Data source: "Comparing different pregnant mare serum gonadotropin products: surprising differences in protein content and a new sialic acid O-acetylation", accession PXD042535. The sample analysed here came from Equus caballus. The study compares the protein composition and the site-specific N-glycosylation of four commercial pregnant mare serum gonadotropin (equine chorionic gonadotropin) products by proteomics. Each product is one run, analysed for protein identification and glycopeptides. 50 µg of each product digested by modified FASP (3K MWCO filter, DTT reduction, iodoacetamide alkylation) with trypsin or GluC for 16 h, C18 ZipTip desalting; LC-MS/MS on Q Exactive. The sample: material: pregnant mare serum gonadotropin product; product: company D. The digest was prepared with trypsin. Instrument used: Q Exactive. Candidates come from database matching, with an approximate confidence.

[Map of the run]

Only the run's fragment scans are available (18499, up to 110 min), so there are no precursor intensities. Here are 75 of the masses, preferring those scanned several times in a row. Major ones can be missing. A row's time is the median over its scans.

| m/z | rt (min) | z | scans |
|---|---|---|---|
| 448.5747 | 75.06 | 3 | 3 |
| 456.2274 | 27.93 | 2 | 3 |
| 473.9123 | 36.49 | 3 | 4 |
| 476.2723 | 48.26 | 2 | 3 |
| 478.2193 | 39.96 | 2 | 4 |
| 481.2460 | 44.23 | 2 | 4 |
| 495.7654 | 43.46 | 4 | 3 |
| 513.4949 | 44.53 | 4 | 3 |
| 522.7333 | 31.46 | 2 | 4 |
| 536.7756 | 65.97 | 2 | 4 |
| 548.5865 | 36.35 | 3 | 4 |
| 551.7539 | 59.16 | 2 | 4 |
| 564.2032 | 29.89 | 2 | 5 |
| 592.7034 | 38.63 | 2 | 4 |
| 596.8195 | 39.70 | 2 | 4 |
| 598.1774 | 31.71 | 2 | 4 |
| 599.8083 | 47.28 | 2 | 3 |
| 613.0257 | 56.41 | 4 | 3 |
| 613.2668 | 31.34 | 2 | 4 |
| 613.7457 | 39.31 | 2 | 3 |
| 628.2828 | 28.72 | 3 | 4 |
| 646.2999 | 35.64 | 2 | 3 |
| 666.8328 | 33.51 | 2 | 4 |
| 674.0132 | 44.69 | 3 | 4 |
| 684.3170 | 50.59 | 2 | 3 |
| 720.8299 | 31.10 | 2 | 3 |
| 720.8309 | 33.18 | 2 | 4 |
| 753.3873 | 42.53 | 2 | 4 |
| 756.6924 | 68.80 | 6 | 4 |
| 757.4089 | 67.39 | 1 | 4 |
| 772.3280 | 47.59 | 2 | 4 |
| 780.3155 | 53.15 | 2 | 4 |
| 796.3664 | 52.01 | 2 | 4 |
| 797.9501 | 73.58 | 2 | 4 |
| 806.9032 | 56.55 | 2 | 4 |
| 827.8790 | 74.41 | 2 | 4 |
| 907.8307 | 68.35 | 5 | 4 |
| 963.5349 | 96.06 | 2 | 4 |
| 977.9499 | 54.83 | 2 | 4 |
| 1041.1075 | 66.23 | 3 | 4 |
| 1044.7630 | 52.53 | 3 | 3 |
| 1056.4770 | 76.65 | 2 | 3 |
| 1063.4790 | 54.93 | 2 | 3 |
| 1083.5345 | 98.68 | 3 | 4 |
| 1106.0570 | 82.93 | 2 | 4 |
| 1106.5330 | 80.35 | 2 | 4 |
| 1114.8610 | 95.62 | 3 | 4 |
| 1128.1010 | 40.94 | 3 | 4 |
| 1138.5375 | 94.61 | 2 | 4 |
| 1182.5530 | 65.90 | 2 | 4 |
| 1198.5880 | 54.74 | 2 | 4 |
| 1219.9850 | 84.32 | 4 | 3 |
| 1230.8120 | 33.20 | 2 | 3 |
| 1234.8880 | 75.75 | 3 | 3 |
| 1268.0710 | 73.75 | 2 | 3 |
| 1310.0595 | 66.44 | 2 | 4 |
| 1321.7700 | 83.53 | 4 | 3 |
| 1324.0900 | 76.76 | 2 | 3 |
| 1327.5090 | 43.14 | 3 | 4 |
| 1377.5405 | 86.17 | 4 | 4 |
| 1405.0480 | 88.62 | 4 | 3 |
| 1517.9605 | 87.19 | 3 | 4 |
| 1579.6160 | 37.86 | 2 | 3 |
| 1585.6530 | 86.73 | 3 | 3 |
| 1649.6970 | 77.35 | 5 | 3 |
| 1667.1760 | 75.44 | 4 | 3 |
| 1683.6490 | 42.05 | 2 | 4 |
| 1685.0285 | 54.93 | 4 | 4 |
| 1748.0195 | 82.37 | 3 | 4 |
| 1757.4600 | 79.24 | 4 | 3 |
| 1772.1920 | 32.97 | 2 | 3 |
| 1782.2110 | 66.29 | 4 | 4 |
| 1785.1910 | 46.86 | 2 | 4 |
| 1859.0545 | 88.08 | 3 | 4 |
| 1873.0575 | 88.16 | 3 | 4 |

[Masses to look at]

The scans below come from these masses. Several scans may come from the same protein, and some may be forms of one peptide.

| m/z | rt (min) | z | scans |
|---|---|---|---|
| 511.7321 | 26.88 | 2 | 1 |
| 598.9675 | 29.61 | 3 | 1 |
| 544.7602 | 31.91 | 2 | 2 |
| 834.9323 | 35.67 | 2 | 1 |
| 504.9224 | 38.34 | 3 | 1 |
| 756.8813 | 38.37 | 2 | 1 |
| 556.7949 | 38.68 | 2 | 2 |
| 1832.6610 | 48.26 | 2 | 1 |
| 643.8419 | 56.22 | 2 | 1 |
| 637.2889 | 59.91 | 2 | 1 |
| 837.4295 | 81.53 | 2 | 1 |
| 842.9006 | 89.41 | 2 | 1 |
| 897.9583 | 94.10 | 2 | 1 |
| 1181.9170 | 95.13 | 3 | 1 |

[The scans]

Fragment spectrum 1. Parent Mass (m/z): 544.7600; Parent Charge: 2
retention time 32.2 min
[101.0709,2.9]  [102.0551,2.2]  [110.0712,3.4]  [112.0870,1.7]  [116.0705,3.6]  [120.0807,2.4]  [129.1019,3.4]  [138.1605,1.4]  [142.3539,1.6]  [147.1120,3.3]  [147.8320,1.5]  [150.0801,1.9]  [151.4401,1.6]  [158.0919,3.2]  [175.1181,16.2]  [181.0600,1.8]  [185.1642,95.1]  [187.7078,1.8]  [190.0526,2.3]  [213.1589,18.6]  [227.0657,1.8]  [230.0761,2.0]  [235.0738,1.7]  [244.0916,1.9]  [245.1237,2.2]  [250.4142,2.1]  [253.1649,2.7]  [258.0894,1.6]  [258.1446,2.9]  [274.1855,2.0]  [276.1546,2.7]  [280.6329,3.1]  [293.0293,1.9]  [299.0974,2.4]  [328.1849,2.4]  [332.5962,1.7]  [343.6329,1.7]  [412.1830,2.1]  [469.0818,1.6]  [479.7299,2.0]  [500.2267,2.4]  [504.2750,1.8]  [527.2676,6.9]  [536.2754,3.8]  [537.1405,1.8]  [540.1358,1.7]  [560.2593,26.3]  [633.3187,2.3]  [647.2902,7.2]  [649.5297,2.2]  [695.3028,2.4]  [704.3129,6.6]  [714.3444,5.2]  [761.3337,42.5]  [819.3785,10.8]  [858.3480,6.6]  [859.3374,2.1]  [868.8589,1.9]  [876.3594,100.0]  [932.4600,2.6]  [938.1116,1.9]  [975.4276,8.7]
Peak annotations: y_1 175.1181, y_5 560.2593, y_5 2+ 280.6329, y_6 647.2902, y_7 704.3129, y_8 761.3337, y_9 876.3594, y_10 975.4276, b_2 213.1589, b_3 328.1849, y_1-NH3 158.0919, y_9-H2O 858.3480, y_9-NH3 859.3374, a_2 185.1642, int DGG 230.0761, int PC[Carbamidomethyl] 258.0894, imm R-NH3 112.0870
Proposed peptides:
* LVDGGSPC[Carbamidomethyl]AGR (confident, 99%)
Protein: T-cell differentiation antigen CD6 (CD6, A0A9L0RGZ9)

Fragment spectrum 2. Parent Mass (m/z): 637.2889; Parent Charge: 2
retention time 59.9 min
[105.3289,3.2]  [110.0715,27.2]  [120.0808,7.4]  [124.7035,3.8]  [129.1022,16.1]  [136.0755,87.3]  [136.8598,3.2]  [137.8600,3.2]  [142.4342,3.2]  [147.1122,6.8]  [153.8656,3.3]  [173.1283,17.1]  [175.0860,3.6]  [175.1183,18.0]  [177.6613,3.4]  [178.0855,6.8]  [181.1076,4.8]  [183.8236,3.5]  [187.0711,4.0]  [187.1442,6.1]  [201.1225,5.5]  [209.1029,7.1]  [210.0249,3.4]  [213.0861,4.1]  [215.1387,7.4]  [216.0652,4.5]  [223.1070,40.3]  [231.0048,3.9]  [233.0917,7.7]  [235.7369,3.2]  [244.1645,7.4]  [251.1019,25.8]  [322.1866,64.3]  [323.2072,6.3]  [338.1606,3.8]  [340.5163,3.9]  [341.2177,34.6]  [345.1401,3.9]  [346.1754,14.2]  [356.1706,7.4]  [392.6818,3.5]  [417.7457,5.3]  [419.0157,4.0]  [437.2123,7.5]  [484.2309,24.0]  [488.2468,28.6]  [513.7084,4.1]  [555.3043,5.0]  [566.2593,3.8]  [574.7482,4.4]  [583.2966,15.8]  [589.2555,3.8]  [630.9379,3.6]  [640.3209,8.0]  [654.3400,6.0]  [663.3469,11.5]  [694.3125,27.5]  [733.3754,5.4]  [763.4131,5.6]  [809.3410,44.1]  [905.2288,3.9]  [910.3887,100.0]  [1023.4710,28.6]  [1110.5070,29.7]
Peak annotations: y_1 175.1183, y_2 322.1866, y_3 437.2123, y_4 566.2593, y_5 694.3125, y_6 809.3410, y_7 910.3887, y_8 1023.4710, y_9 1110.5070, b_2 251.1019, b_2-H2O 233.0917, b_3-H2O 346.1754, a_2 223.1070, int SI-CO 173.1283, int IT-CO 187.1442, int SI 201.1225, int IT 215.1387, int TDQ 345.1401, imm F 120.0808, imm Y 136.0755
Proposed peptides:
* YSITDQEDFR (confident, 99%)
Protein: Membrane cofactor protein (A0A3Q2HHC7)

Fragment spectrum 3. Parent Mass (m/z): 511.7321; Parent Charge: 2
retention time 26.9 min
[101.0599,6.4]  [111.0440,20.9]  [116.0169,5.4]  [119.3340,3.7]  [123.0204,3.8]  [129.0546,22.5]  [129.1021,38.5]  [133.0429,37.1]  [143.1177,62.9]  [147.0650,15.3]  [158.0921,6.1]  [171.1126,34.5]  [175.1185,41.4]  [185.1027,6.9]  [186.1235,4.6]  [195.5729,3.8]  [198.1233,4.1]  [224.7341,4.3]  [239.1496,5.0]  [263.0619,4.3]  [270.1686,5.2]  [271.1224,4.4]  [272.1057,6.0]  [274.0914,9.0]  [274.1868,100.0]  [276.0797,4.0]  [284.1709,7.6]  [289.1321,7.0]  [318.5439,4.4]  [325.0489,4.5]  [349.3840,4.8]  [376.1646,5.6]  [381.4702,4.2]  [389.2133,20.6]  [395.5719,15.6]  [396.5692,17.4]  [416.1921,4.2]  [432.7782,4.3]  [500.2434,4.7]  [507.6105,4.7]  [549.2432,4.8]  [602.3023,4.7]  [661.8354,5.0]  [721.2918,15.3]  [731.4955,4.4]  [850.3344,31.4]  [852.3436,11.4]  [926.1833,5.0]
Peak annotations: no assignments
Proposed peptides: no confident match

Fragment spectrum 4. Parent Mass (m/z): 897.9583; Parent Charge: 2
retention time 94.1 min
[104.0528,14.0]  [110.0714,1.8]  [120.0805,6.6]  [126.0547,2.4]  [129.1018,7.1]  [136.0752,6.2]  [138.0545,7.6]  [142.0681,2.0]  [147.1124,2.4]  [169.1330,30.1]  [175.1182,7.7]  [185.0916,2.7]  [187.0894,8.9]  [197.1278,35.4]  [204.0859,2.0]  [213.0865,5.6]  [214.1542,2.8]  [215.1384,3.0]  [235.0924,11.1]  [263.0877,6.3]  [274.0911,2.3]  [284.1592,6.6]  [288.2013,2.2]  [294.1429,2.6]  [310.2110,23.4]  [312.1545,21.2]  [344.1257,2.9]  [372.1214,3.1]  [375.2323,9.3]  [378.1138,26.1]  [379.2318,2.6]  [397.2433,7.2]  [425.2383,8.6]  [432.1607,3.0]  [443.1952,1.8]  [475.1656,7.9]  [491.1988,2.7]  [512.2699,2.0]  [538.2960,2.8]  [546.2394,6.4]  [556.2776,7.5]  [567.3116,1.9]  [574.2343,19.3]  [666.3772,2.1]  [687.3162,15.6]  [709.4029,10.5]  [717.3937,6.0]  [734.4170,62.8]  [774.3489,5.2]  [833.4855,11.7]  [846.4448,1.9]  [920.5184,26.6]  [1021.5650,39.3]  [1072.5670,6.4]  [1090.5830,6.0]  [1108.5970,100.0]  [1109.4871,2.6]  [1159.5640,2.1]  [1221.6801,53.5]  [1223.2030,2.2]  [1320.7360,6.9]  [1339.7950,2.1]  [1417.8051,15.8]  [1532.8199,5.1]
Peak annotations: y_1 175.1182, y_2 288.2013, y_3 375.2323, y_4 538.2960, y_6 734.4170, y_7 833.4855, y_8 920.5184, y_9 1021.5650, y_10 1108.5970, y_11 1221.6801, y_12 1320.7360, y_13 1417.8051, y_13 2+ 709.4029, y_14 1532.8199, b_2 263.0877, b_3 378.1138, b_4 475.1656, b_5 574.2343, b_6 687.3162, b_7 774.3489, y_6-NH3 717.3937, y_10-H2O 1090.5830, a_2 235.0924, a_5 546.2394, int PV-CO 169.1330, int DP-CO 185.0916, int PV 197.1278, int DP 213.0865, int SVP 284.1592, int PVL 310.2110, int DPV 312.1545, int MDP 344.1257, int PVLS 397.2433, int DPVL 425.2383, int MDPV 443.1952, imm M 104.0528, imm Y 136.0752
Proposed peptides:
* MMDPVLSTSVPVYSLR (confident, 99%)
Protein: Growth hormone receptor (GHR, A0A3Q2KZX0)

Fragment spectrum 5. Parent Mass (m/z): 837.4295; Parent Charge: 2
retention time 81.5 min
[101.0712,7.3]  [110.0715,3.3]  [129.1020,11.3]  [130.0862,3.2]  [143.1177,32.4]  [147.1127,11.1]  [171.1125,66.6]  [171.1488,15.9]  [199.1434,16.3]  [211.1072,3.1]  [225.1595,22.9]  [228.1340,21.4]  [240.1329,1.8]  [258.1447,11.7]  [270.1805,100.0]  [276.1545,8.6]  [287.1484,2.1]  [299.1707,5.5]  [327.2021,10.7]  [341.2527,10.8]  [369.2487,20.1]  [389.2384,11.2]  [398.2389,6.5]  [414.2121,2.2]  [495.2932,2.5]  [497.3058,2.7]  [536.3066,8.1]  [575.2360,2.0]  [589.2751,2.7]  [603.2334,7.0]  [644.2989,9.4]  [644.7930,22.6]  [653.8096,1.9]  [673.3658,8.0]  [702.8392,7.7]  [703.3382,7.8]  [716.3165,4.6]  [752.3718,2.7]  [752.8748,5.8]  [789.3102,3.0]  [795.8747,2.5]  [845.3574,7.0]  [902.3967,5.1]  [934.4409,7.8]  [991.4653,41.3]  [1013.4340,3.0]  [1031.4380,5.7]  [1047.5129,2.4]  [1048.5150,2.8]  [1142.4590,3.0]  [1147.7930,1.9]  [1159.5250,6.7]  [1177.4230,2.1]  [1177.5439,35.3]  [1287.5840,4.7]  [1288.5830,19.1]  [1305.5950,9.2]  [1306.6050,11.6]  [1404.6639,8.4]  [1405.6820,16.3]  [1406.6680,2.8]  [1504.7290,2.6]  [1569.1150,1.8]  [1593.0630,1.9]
Peak annotations: y_1 147.1127, y_2 276.1545, y_3 389.2384, y_4 536.3066, y_5 673.3658, y_7 934.4409, y_8 991.4653, y_9 1177.5439, y_9 2+ 589.2751, y_10 1305.5950, y_11 1404.6639, y_11 2+ 702.8392, y_12 2+ 752.3718, b_2 171.1125, b_3 270.1805, b_4 369.2487, b_5 497.3058, y_1-H2O 129.1020, y_1-NH3 130.0862, y_2-H2O 258.1447, y_9-H2O 1159.5250, y_10-H2O 1287.5840, y_10-NH3 1288.5830, y_10-H2O 2+ 644.2989, y_10-NH3 2+ 644.7930, a_2 143.1177, a_4 341.2527, int VV-CO 171.1488, int VV 199.1434, int VQ 228.1340, int VVQ 327.2021, int VQW 414.2121, imm Q 101.0712, imm H 110.0715, y_11 2+ 13C 703.3382, y_10 13C 1306.6050
Proposed peptides:
* AVVVQWGTC[Carbamidomethyl]HFLEK (confident, 99%)
Protein: Signal peptide peptidase-like 2A (SPPL2A, A0A9L0R2I1)

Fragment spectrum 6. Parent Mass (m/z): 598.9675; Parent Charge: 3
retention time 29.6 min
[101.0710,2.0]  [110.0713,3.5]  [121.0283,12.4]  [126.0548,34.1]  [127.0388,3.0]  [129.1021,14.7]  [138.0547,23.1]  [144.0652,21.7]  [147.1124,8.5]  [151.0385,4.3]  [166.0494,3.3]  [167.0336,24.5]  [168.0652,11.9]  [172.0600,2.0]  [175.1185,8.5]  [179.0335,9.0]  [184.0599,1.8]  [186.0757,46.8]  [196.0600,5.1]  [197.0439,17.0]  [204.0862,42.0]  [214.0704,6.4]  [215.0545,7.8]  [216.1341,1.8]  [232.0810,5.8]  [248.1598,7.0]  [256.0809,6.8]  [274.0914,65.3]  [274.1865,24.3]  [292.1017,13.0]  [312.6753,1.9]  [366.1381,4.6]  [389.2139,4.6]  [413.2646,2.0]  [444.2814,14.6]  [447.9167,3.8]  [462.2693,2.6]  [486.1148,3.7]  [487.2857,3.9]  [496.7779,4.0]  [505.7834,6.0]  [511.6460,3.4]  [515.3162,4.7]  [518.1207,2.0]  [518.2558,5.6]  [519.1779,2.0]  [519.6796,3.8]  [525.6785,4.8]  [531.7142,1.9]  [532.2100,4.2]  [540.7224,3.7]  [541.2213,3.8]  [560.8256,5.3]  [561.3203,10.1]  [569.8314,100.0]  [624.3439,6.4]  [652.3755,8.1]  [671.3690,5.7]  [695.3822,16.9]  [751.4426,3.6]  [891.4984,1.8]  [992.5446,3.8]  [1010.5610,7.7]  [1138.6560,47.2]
Peak annotations: y_1 147.1124, y_2 248.1598, y_4 444.2814, y_5 515.3162, y_6 652.3755, y_7 751.4426, y_9 2+ 462.2693, y_10 1010.5610, y_10 2+ 505.7834, b_2 216.1341, b_5 487.2857, b_6 624.3439, b_6 2+ 312.6753, b_7 695.3822, b_9 891.4984, b_10 992.5446, b_10 2+ 496.7779, y_1-H2O 129.1021, ox HexNAc fragment 138.0547, ox HexNAc fragment 144.0652, ox HexNAc-2H2O 168.0652, ox HexNAc-H2O 186.0757, ox HexNAc 204.0862, ox NeuAc-H2O 274.0914, ox NeuAc 292.1017, ox HexHexNAc 366.1381, Y1 3+ 447.9167, Y0 2+ 569.8314, Y1 2+ 671.3690, Y0 1138.6560, imm H 110.0713
Proposed peptides:
* KSTAVHAPVTK with O-linked sugar of composition HexNAc1Hex1NeuAc1 (+656.228 Da); the site is not settled (fairly confident, 90%)
Protein: Sushi domain-containing protein (F6XBQ7)

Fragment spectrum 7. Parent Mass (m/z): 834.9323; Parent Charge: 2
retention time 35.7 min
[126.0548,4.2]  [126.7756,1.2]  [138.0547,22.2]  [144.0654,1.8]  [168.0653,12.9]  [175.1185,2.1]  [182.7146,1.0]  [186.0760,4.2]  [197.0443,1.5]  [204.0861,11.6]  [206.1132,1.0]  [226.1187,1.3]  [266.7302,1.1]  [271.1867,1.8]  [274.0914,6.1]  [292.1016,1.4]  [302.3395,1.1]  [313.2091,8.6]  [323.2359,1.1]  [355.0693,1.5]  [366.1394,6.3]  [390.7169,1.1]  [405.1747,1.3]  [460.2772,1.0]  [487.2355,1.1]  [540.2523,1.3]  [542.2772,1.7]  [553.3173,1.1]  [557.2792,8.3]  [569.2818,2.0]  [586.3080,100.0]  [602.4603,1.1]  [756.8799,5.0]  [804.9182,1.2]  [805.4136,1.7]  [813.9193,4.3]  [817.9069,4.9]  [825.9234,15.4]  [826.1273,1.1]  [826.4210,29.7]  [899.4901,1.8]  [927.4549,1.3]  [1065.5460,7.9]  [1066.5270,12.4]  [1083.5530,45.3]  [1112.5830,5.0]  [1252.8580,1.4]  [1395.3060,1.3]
Peak annotations: y_1 175.1185, y_4 586.3080, y_9 1112.5830, y_12 2+ 756.8799, b_2 313.2091, b_4 557.2792, b_9 1083.5530, b_9 2+ 542.2772, y_4-NH3 569.2818, b_4-NH3 540.2523, b_9-H2O 1065.5460, b_9-NH3 1066.5270, parent-H2O 2+ 825.9234, parent-NH3 2+ 826.4210, int PQ 226.1187
Proposed peptides:
* RREDSKPVDPQWR (fairly confident, 90%)
Protein: Serpin family D member 1 (SERPIND1, F7BM31)

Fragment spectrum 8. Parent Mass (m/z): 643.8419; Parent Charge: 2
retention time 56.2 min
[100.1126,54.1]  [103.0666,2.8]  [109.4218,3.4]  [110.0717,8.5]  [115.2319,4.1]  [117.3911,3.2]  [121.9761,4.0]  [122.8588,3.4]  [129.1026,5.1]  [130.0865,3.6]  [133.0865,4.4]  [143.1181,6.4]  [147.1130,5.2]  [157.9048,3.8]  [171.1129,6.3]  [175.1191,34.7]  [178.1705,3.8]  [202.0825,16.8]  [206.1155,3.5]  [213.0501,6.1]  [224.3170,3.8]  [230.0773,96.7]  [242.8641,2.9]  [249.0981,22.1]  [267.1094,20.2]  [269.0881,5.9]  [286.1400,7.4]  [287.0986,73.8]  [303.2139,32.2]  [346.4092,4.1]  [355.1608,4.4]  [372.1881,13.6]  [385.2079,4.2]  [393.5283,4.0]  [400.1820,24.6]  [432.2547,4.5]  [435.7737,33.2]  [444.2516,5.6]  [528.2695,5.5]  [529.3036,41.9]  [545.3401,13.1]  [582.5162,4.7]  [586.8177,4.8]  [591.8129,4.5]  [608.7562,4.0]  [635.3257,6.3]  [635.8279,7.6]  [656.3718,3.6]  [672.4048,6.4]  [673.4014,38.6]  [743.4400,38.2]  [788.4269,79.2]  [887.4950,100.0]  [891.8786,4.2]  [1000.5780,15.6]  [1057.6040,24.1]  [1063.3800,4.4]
Peak annotations: y_1 175.1191, y_2 303.2139, y_3 432.2547, y_4 545.3401, y_5 673.4014, y_6 788.4269, y_7 887.4950, y_7 2+ 444.2516, y_8 1000.5780, y_9 1057.6040, y_9 2+ 529.3036, y_10 2+ 586.8177, b_2 230.0773, b_3 287.0986, b_4 400.1820, y_5-NH3 656.3718, b_2-NH3 213.0501, b_3-H2O 269.0881, a_2 202.0825, a_4 372.1881, parent-NH3 2+ 635.3257, int GL-CO 143.1181, int GL 171.1129, int DGL 286.1400, int DGLV 385.2079, parent-NH3 2+ 13C 635.8279
Proposed peptides:
* NDGLVDQLEKR (confident, 99%)
Protein: Serpin family D member 1 (SERPIND1, F7BM31)

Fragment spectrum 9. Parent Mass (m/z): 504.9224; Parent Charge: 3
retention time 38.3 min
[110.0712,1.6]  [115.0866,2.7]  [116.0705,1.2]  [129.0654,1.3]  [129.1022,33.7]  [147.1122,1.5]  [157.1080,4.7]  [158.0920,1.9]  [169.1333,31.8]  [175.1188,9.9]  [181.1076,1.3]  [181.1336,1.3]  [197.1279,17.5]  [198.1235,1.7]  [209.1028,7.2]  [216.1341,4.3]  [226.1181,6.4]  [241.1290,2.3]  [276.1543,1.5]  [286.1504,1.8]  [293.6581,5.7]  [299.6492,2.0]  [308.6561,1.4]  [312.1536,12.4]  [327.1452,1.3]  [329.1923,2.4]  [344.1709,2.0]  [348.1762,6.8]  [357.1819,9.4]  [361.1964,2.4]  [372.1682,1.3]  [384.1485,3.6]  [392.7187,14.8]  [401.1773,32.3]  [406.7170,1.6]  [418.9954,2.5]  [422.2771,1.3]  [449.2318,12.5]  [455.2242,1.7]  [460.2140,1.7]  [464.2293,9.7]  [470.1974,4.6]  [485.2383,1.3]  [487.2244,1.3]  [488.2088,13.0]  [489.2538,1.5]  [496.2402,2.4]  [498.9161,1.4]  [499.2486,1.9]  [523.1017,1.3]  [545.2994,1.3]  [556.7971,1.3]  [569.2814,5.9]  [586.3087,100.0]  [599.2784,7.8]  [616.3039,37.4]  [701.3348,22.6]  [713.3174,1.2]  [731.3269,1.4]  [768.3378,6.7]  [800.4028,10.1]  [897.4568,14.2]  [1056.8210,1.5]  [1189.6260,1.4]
Compared with scan 7, this peptide measures about 156.10 Da lighter. Recurring here: that scan's y_1 and y_4. Moved by the same mass, divided by the ion's charge: that scan's b_4 to 401.1773 (b_3 here), b_9 2+ to 464.2293 (b_8 2+ here).
Peak annotations: y_1 175.1188, y_2 361.1964, y_3 489.2538, y_4 586.3087, y_4 2+ 293.6581, y_5 701.3348, y_6 800.4028, y_7 897.4568, y_7 2+ 449.2318, y_9 2+ 556.7971, b_2 286.1504, b_3 401.1773, b_4 488.2088, b_5 616.3039, b_5 2+ 308.6561, b_6 2+ 357.1819, b_7 2+ 406.7170, b_8 2+ 464.2293, y_1-H2O 157.1080, y_1-NH3 158.0920, y_2-NH3 344.1709, y_4-NH3 569.2814, b_3-NH3 384.1485, b_4-H2O 470.1974, b_5-NH3 599.2784, b_5-H2O 2+ 299.6492, b_6-H2O 2+ 348.1762, b_8-H2O 2+ 455.2242, a_4 460.2140, parent-H2O 3+ 498.9161, parent-NH3 3+ 499.2486, int PV-CO 169.1333, int PV 197.1279, int PQ-CO 198.1235, int SK 216.1341, int PQ 226.1181, int PVD 312.1536
Proposed peptides:
* REDSKPVDPQWR (confident, 99%)
Protein: Serpin family D member 1 (SERPIND1, F7BM31)

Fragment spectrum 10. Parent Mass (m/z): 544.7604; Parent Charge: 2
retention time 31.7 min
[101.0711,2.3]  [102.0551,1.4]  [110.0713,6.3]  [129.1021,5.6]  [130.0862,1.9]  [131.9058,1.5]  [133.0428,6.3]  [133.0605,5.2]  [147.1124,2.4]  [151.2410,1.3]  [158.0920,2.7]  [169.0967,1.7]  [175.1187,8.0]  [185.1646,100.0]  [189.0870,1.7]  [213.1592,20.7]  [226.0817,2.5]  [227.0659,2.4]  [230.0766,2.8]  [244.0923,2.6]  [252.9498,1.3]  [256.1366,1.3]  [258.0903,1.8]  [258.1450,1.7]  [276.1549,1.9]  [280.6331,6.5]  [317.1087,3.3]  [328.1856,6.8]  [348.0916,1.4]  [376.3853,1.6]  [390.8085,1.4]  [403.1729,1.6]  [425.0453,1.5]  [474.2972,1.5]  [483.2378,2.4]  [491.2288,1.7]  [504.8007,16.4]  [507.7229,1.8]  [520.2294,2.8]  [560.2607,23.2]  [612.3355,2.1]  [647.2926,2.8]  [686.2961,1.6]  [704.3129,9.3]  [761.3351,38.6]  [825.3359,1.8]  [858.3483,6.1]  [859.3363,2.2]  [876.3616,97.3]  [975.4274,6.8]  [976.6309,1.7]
Same precursor as scan 1. Shared peaks include that scan's y_1, y_5, y_5 2+, y_6, y_7, y_8, y_9 and y_10.
Peak annotations: y_1 175.1187, y_5 560.2607, y_5 2+ 280.6331, y_6 647.2926, y_7 704.3129, y_8 761.3351, y_9 876.3616, y_10 975.4274, b_2 213.1592, b_3 328.1856, y_1-NH3 158.0920, y_7-H2O 686.2961, y_9-H2O 858.3483, y_9-NH3 859.3363, a_2 185.1646, int DGG 230.0766, int PC[Carbamidomethyl] 258.0903, int DGGS 317.1087, imm C(cam) 133.0428
Proposed peptides:
* LVDGGSPC[Carbamidomethyl]AGR (confident, 99%)
Protein: T-cell differentiation antigen CD6 (CD6, A0A9L0RGZ9)

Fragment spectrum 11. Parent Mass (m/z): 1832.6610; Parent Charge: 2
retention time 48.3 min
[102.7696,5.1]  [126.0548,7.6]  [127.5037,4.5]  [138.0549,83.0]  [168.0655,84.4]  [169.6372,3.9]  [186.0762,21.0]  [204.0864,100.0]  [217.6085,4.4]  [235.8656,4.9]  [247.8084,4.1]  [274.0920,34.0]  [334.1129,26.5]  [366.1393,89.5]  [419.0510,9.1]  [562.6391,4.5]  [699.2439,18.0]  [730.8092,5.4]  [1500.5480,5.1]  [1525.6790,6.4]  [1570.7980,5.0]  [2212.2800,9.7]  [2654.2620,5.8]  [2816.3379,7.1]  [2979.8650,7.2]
Peak annotations: no assignments
Proposed peptides: not identified

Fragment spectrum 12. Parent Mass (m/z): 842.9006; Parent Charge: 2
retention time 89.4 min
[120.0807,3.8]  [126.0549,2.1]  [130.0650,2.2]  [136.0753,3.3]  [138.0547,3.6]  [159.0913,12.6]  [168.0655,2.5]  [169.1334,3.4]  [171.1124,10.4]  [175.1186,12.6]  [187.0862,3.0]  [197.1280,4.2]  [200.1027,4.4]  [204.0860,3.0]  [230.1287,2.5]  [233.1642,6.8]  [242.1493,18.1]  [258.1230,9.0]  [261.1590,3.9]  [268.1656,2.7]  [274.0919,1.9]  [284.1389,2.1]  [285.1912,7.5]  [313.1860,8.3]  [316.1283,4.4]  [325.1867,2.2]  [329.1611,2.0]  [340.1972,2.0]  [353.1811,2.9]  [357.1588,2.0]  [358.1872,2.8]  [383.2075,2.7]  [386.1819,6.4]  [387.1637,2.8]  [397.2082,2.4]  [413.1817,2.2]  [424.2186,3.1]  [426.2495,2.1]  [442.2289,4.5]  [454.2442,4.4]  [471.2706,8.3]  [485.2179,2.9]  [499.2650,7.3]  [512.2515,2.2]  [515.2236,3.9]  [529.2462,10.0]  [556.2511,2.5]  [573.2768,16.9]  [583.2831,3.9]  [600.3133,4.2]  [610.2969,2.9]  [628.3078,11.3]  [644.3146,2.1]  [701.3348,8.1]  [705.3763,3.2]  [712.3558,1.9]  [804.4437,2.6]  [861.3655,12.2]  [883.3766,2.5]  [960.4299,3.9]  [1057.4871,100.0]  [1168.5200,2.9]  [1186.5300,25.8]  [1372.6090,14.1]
Peak annotations: y_1 175.1186, y_4 573.2768, y_5 644.3146, y_6 701.3348, y_7 861.3655, y_8 960.4299, y_9 1057.4871, y_9 2+ 529.2462, y_10 1186.5300, y_11 1372.6090, b_2 171.1124, b_3 242.1493, b_4 313.1860, b_5 499.2650, b_6 628.3078, y_4-NH3 556.2511, y_10-H2O 1168.5200, b_6-H2O 610.2969, a_4 285.1912, a_5 471.2706, a_6 600.3133, int PV-CO 169.1334, int PV 197.1280, int GAA 200.1027, int AW-CO 230.1287, int AW 258.1230, int PW 284.1389, int WE 316.1283, int AAW 329.1611, int PVC[Carbamidomethyl] 357.1588, int GAAW 386.1819, int AWE 387.1637, int WEP 413.1817, int PVC[Carbamidomethyl]GA 485.2179, int WEPV 512.2515, imm W 159.0913
Proposed peptides:
* LGAAWEPVC[Carbamidomethyl]GAPWDR (confident, 99%)
Protein: T-cell differentiation antigen CD6 (CD6, A0A9L0RGZ9)

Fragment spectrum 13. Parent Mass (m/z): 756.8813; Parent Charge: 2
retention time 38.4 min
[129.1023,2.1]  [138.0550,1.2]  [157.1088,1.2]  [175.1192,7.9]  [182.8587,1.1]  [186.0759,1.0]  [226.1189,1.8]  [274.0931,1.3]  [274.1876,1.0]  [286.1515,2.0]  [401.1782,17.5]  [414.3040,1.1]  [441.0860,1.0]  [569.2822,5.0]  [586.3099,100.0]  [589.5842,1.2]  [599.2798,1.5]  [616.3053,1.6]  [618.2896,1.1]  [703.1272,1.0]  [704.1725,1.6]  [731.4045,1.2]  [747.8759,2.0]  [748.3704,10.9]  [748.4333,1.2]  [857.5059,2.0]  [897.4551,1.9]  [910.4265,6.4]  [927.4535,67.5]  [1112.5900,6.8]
Same neutral mass as scan 9, in a different charge state and at about the same time. Recurring here: that scan's b_2, b_3, b_5, y_1, y_4 and y_7.
Peak annotations: y_1 175.1192, y_4 586.3099, y_7 897.4551, y_9 1112.5900, b_2 286.1515, b_3 401.1782, b_5 616.3053, b_8 927.4535, y_1-H2O 157.1088, y_4-NH3 569.2822, b_5-NH3 599.2798, b_8-NH3 910.4265, parent-H2O 2+ 747.8759, parent-NH3 2+ 748.3704, int PQ 226.1189
Proposed peptides:
* REDSKPVDPQWR (fairly confident, 90%)
Protein: Serpin family D member 1 (SERPIND1, F7BM31)

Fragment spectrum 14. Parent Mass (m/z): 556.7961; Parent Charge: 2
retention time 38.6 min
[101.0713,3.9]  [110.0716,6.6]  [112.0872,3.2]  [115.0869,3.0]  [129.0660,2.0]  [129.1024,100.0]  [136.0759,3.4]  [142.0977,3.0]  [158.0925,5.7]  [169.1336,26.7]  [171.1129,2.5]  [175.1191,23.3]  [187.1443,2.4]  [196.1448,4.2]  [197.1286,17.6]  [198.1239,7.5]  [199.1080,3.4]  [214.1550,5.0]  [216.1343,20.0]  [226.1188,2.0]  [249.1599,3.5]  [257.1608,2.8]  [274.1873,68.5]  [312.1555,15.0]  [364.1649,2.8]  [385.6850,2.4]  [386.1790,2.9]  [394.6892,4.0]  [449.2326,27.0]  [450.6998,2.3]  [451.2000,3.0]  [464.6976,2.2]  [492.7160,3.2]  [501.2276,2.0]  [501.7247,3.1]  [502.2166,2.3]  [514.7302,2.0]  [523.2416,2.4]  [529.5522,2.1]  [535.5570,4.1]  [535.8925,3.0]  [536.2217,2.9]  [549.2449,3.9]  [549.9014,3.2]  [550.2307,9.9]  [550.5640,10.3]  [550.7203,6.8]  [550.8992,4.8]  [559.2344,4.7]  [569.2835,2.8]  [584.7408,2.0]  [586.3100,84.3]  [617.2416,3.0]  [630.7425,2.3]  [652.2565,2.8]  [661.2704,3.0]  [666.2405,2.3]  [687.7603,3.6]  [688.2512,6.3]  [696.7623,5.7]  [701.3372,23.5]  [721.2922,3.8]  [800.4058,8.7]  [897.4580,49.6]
Relative to scan 9, this peptide measures about 400.17 Da lighter. Shared peaks include scan 9's y_1, y_4, y_5, y_6, y_7 and y_7 2+. Shifted by that mass: scan 9's b_5 to 216.1343 (b_2 here).
Peak annotations: y_1 175.1191, y_4 586.3100, y_5 701.3372, y_6 800.4058, y_7 897.4580, y_7 2+ 449.2326, b_2 216.1343, y_1-NH3 158.0925, y_4-NH3 569.2835, b_2-H2O 198.1239, b_2-NH3 199.1080, int PVD 312.1555, imm Q 101.0713, imm R-NH3 112.0872
Proposed peptides:
* SKPVDPQWR (confident, 99%)
Protein: Serpin family D member 1 (SERPIND1, F7BM31)

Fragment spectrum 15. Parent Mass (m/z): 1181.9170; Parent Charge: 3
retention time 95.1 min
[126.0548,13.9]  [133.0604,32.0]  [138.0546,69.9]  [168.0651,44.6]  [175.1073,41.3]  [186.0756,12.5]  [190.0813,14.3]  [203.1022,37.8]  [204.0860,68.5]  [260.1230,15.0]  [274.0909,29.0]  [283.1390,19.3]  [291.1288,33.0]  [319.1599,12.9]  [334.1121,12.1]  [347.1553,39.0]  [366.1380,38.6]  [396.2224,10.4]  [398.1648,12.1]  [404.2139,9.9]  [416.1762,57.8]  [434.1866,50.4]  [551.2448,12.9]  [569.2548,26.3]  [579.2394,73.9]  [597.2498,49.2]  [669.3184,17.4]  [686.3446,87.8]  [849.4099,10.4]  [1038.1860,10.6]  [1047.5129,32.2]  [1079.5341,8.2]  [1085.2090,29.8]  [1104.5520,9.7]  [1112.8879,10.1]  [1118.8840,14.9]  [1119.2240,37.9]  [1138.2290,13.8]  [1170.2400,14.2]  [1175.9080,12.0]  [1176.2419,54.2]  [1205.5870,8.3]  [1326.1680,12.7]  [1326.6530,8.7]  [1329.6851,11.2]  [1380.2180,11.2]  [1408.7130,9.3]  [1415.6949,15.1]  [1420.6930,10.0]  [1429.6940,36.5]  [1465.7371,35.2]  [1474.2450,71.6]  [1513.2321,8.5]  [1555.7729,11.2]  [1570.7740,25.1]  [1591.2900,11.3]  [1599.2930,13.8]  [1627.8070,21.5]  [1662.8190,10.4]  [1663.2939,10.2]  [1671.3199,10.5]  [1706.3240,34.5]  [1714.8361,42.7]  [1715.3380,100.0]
Peak annotations: y_27-H2O 2+ 1555.7729, parent-H2O 3+ 1175.9080, parent-NH3 3+ 1176.2419
Proposed peptides:
* GLNMAATFIGNNTAIQELFNRVSEH[Carbamidomethyl]FSAMFR (doubtful, 15%)
* M[Oxidation]ATTAELFEEPFVADEYIERLVWRTPGGGSR (doubtful, 10%)
* GLNM[Carbamidomethyl]AATFIGNNTAIQELFNRVSEHFSAMFR (doubtful, 10%)
Protein: Tubulin beta chain (TUBB1, F6Q666), if the peptide is right

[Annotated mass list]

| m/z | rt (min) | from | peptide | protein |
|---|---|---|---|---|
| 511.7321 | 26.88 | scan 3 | unknown | - |
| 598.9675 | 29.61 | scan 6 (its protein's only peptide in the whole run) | KSTAVHAPVTK, carrying O-linked sugar of composition HexNAc1Hex1NeuAc1 (+656.228 Da) at an undetermined site | Sushi domain-containing protein (F6XBQ7) (rests on one peptide) |
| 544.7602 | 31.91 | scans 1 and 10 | LVDGGSPC[Carbamidomethyl]AGR | CD6 |
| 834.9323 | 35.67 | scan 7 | RREDSKPVDPQWR | SERPIND1 |
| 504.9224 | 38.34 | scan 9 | REDSKPVDPQWR | SERPIND1 |
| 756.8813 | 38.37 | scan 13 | REDSKPVDPQWR | SERPIND1 |
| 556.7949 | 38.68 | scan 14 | SKPVDPQWR | SERPIND1 |
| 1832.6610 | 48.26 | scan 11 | unknown | - |
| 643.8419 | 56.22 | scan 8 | NDGLVDQLEKR | SERPIND1 |
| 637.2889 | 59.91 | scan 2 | YSITDQEDFR | Membrane cofactor protein (A0A3Q2HHC7) |
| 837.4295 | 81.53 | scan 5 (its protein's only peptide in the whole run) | AVVVQWGTC[Carbamidomethyl]HFLEK | SPPL2A (rests on one peptide) |
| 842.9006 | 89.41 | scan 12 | LGAAWEPVC[Carbamidomethyl]GAPWDR | CD6 |
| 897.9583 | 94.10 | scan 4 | MMDPVLSTSVPVYSLR | GHR |
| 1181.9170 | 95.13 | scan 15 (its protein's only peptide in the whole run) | GLNMAATFIGNNTAIQELFNRVSEH[Carbamidomethyl]FSAMFR (only a guess) | TUBB1, if the peptide is right (rests on one peptide) |

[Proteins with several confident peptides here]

- Scans 1, 10 and 12: 2 peptides of T-cell differentiation antigen CD6 (CD6, A0A9L0RGZ9). These scans cover residues 71-85 and 172-182 of its 678 residues.
- Scans 7, 8, 9, 13 and 14: 4 peptides of Serpin family D member 1 (SERPIND1, F7BM31). These scans cover residues 20-42 of its 496 residues.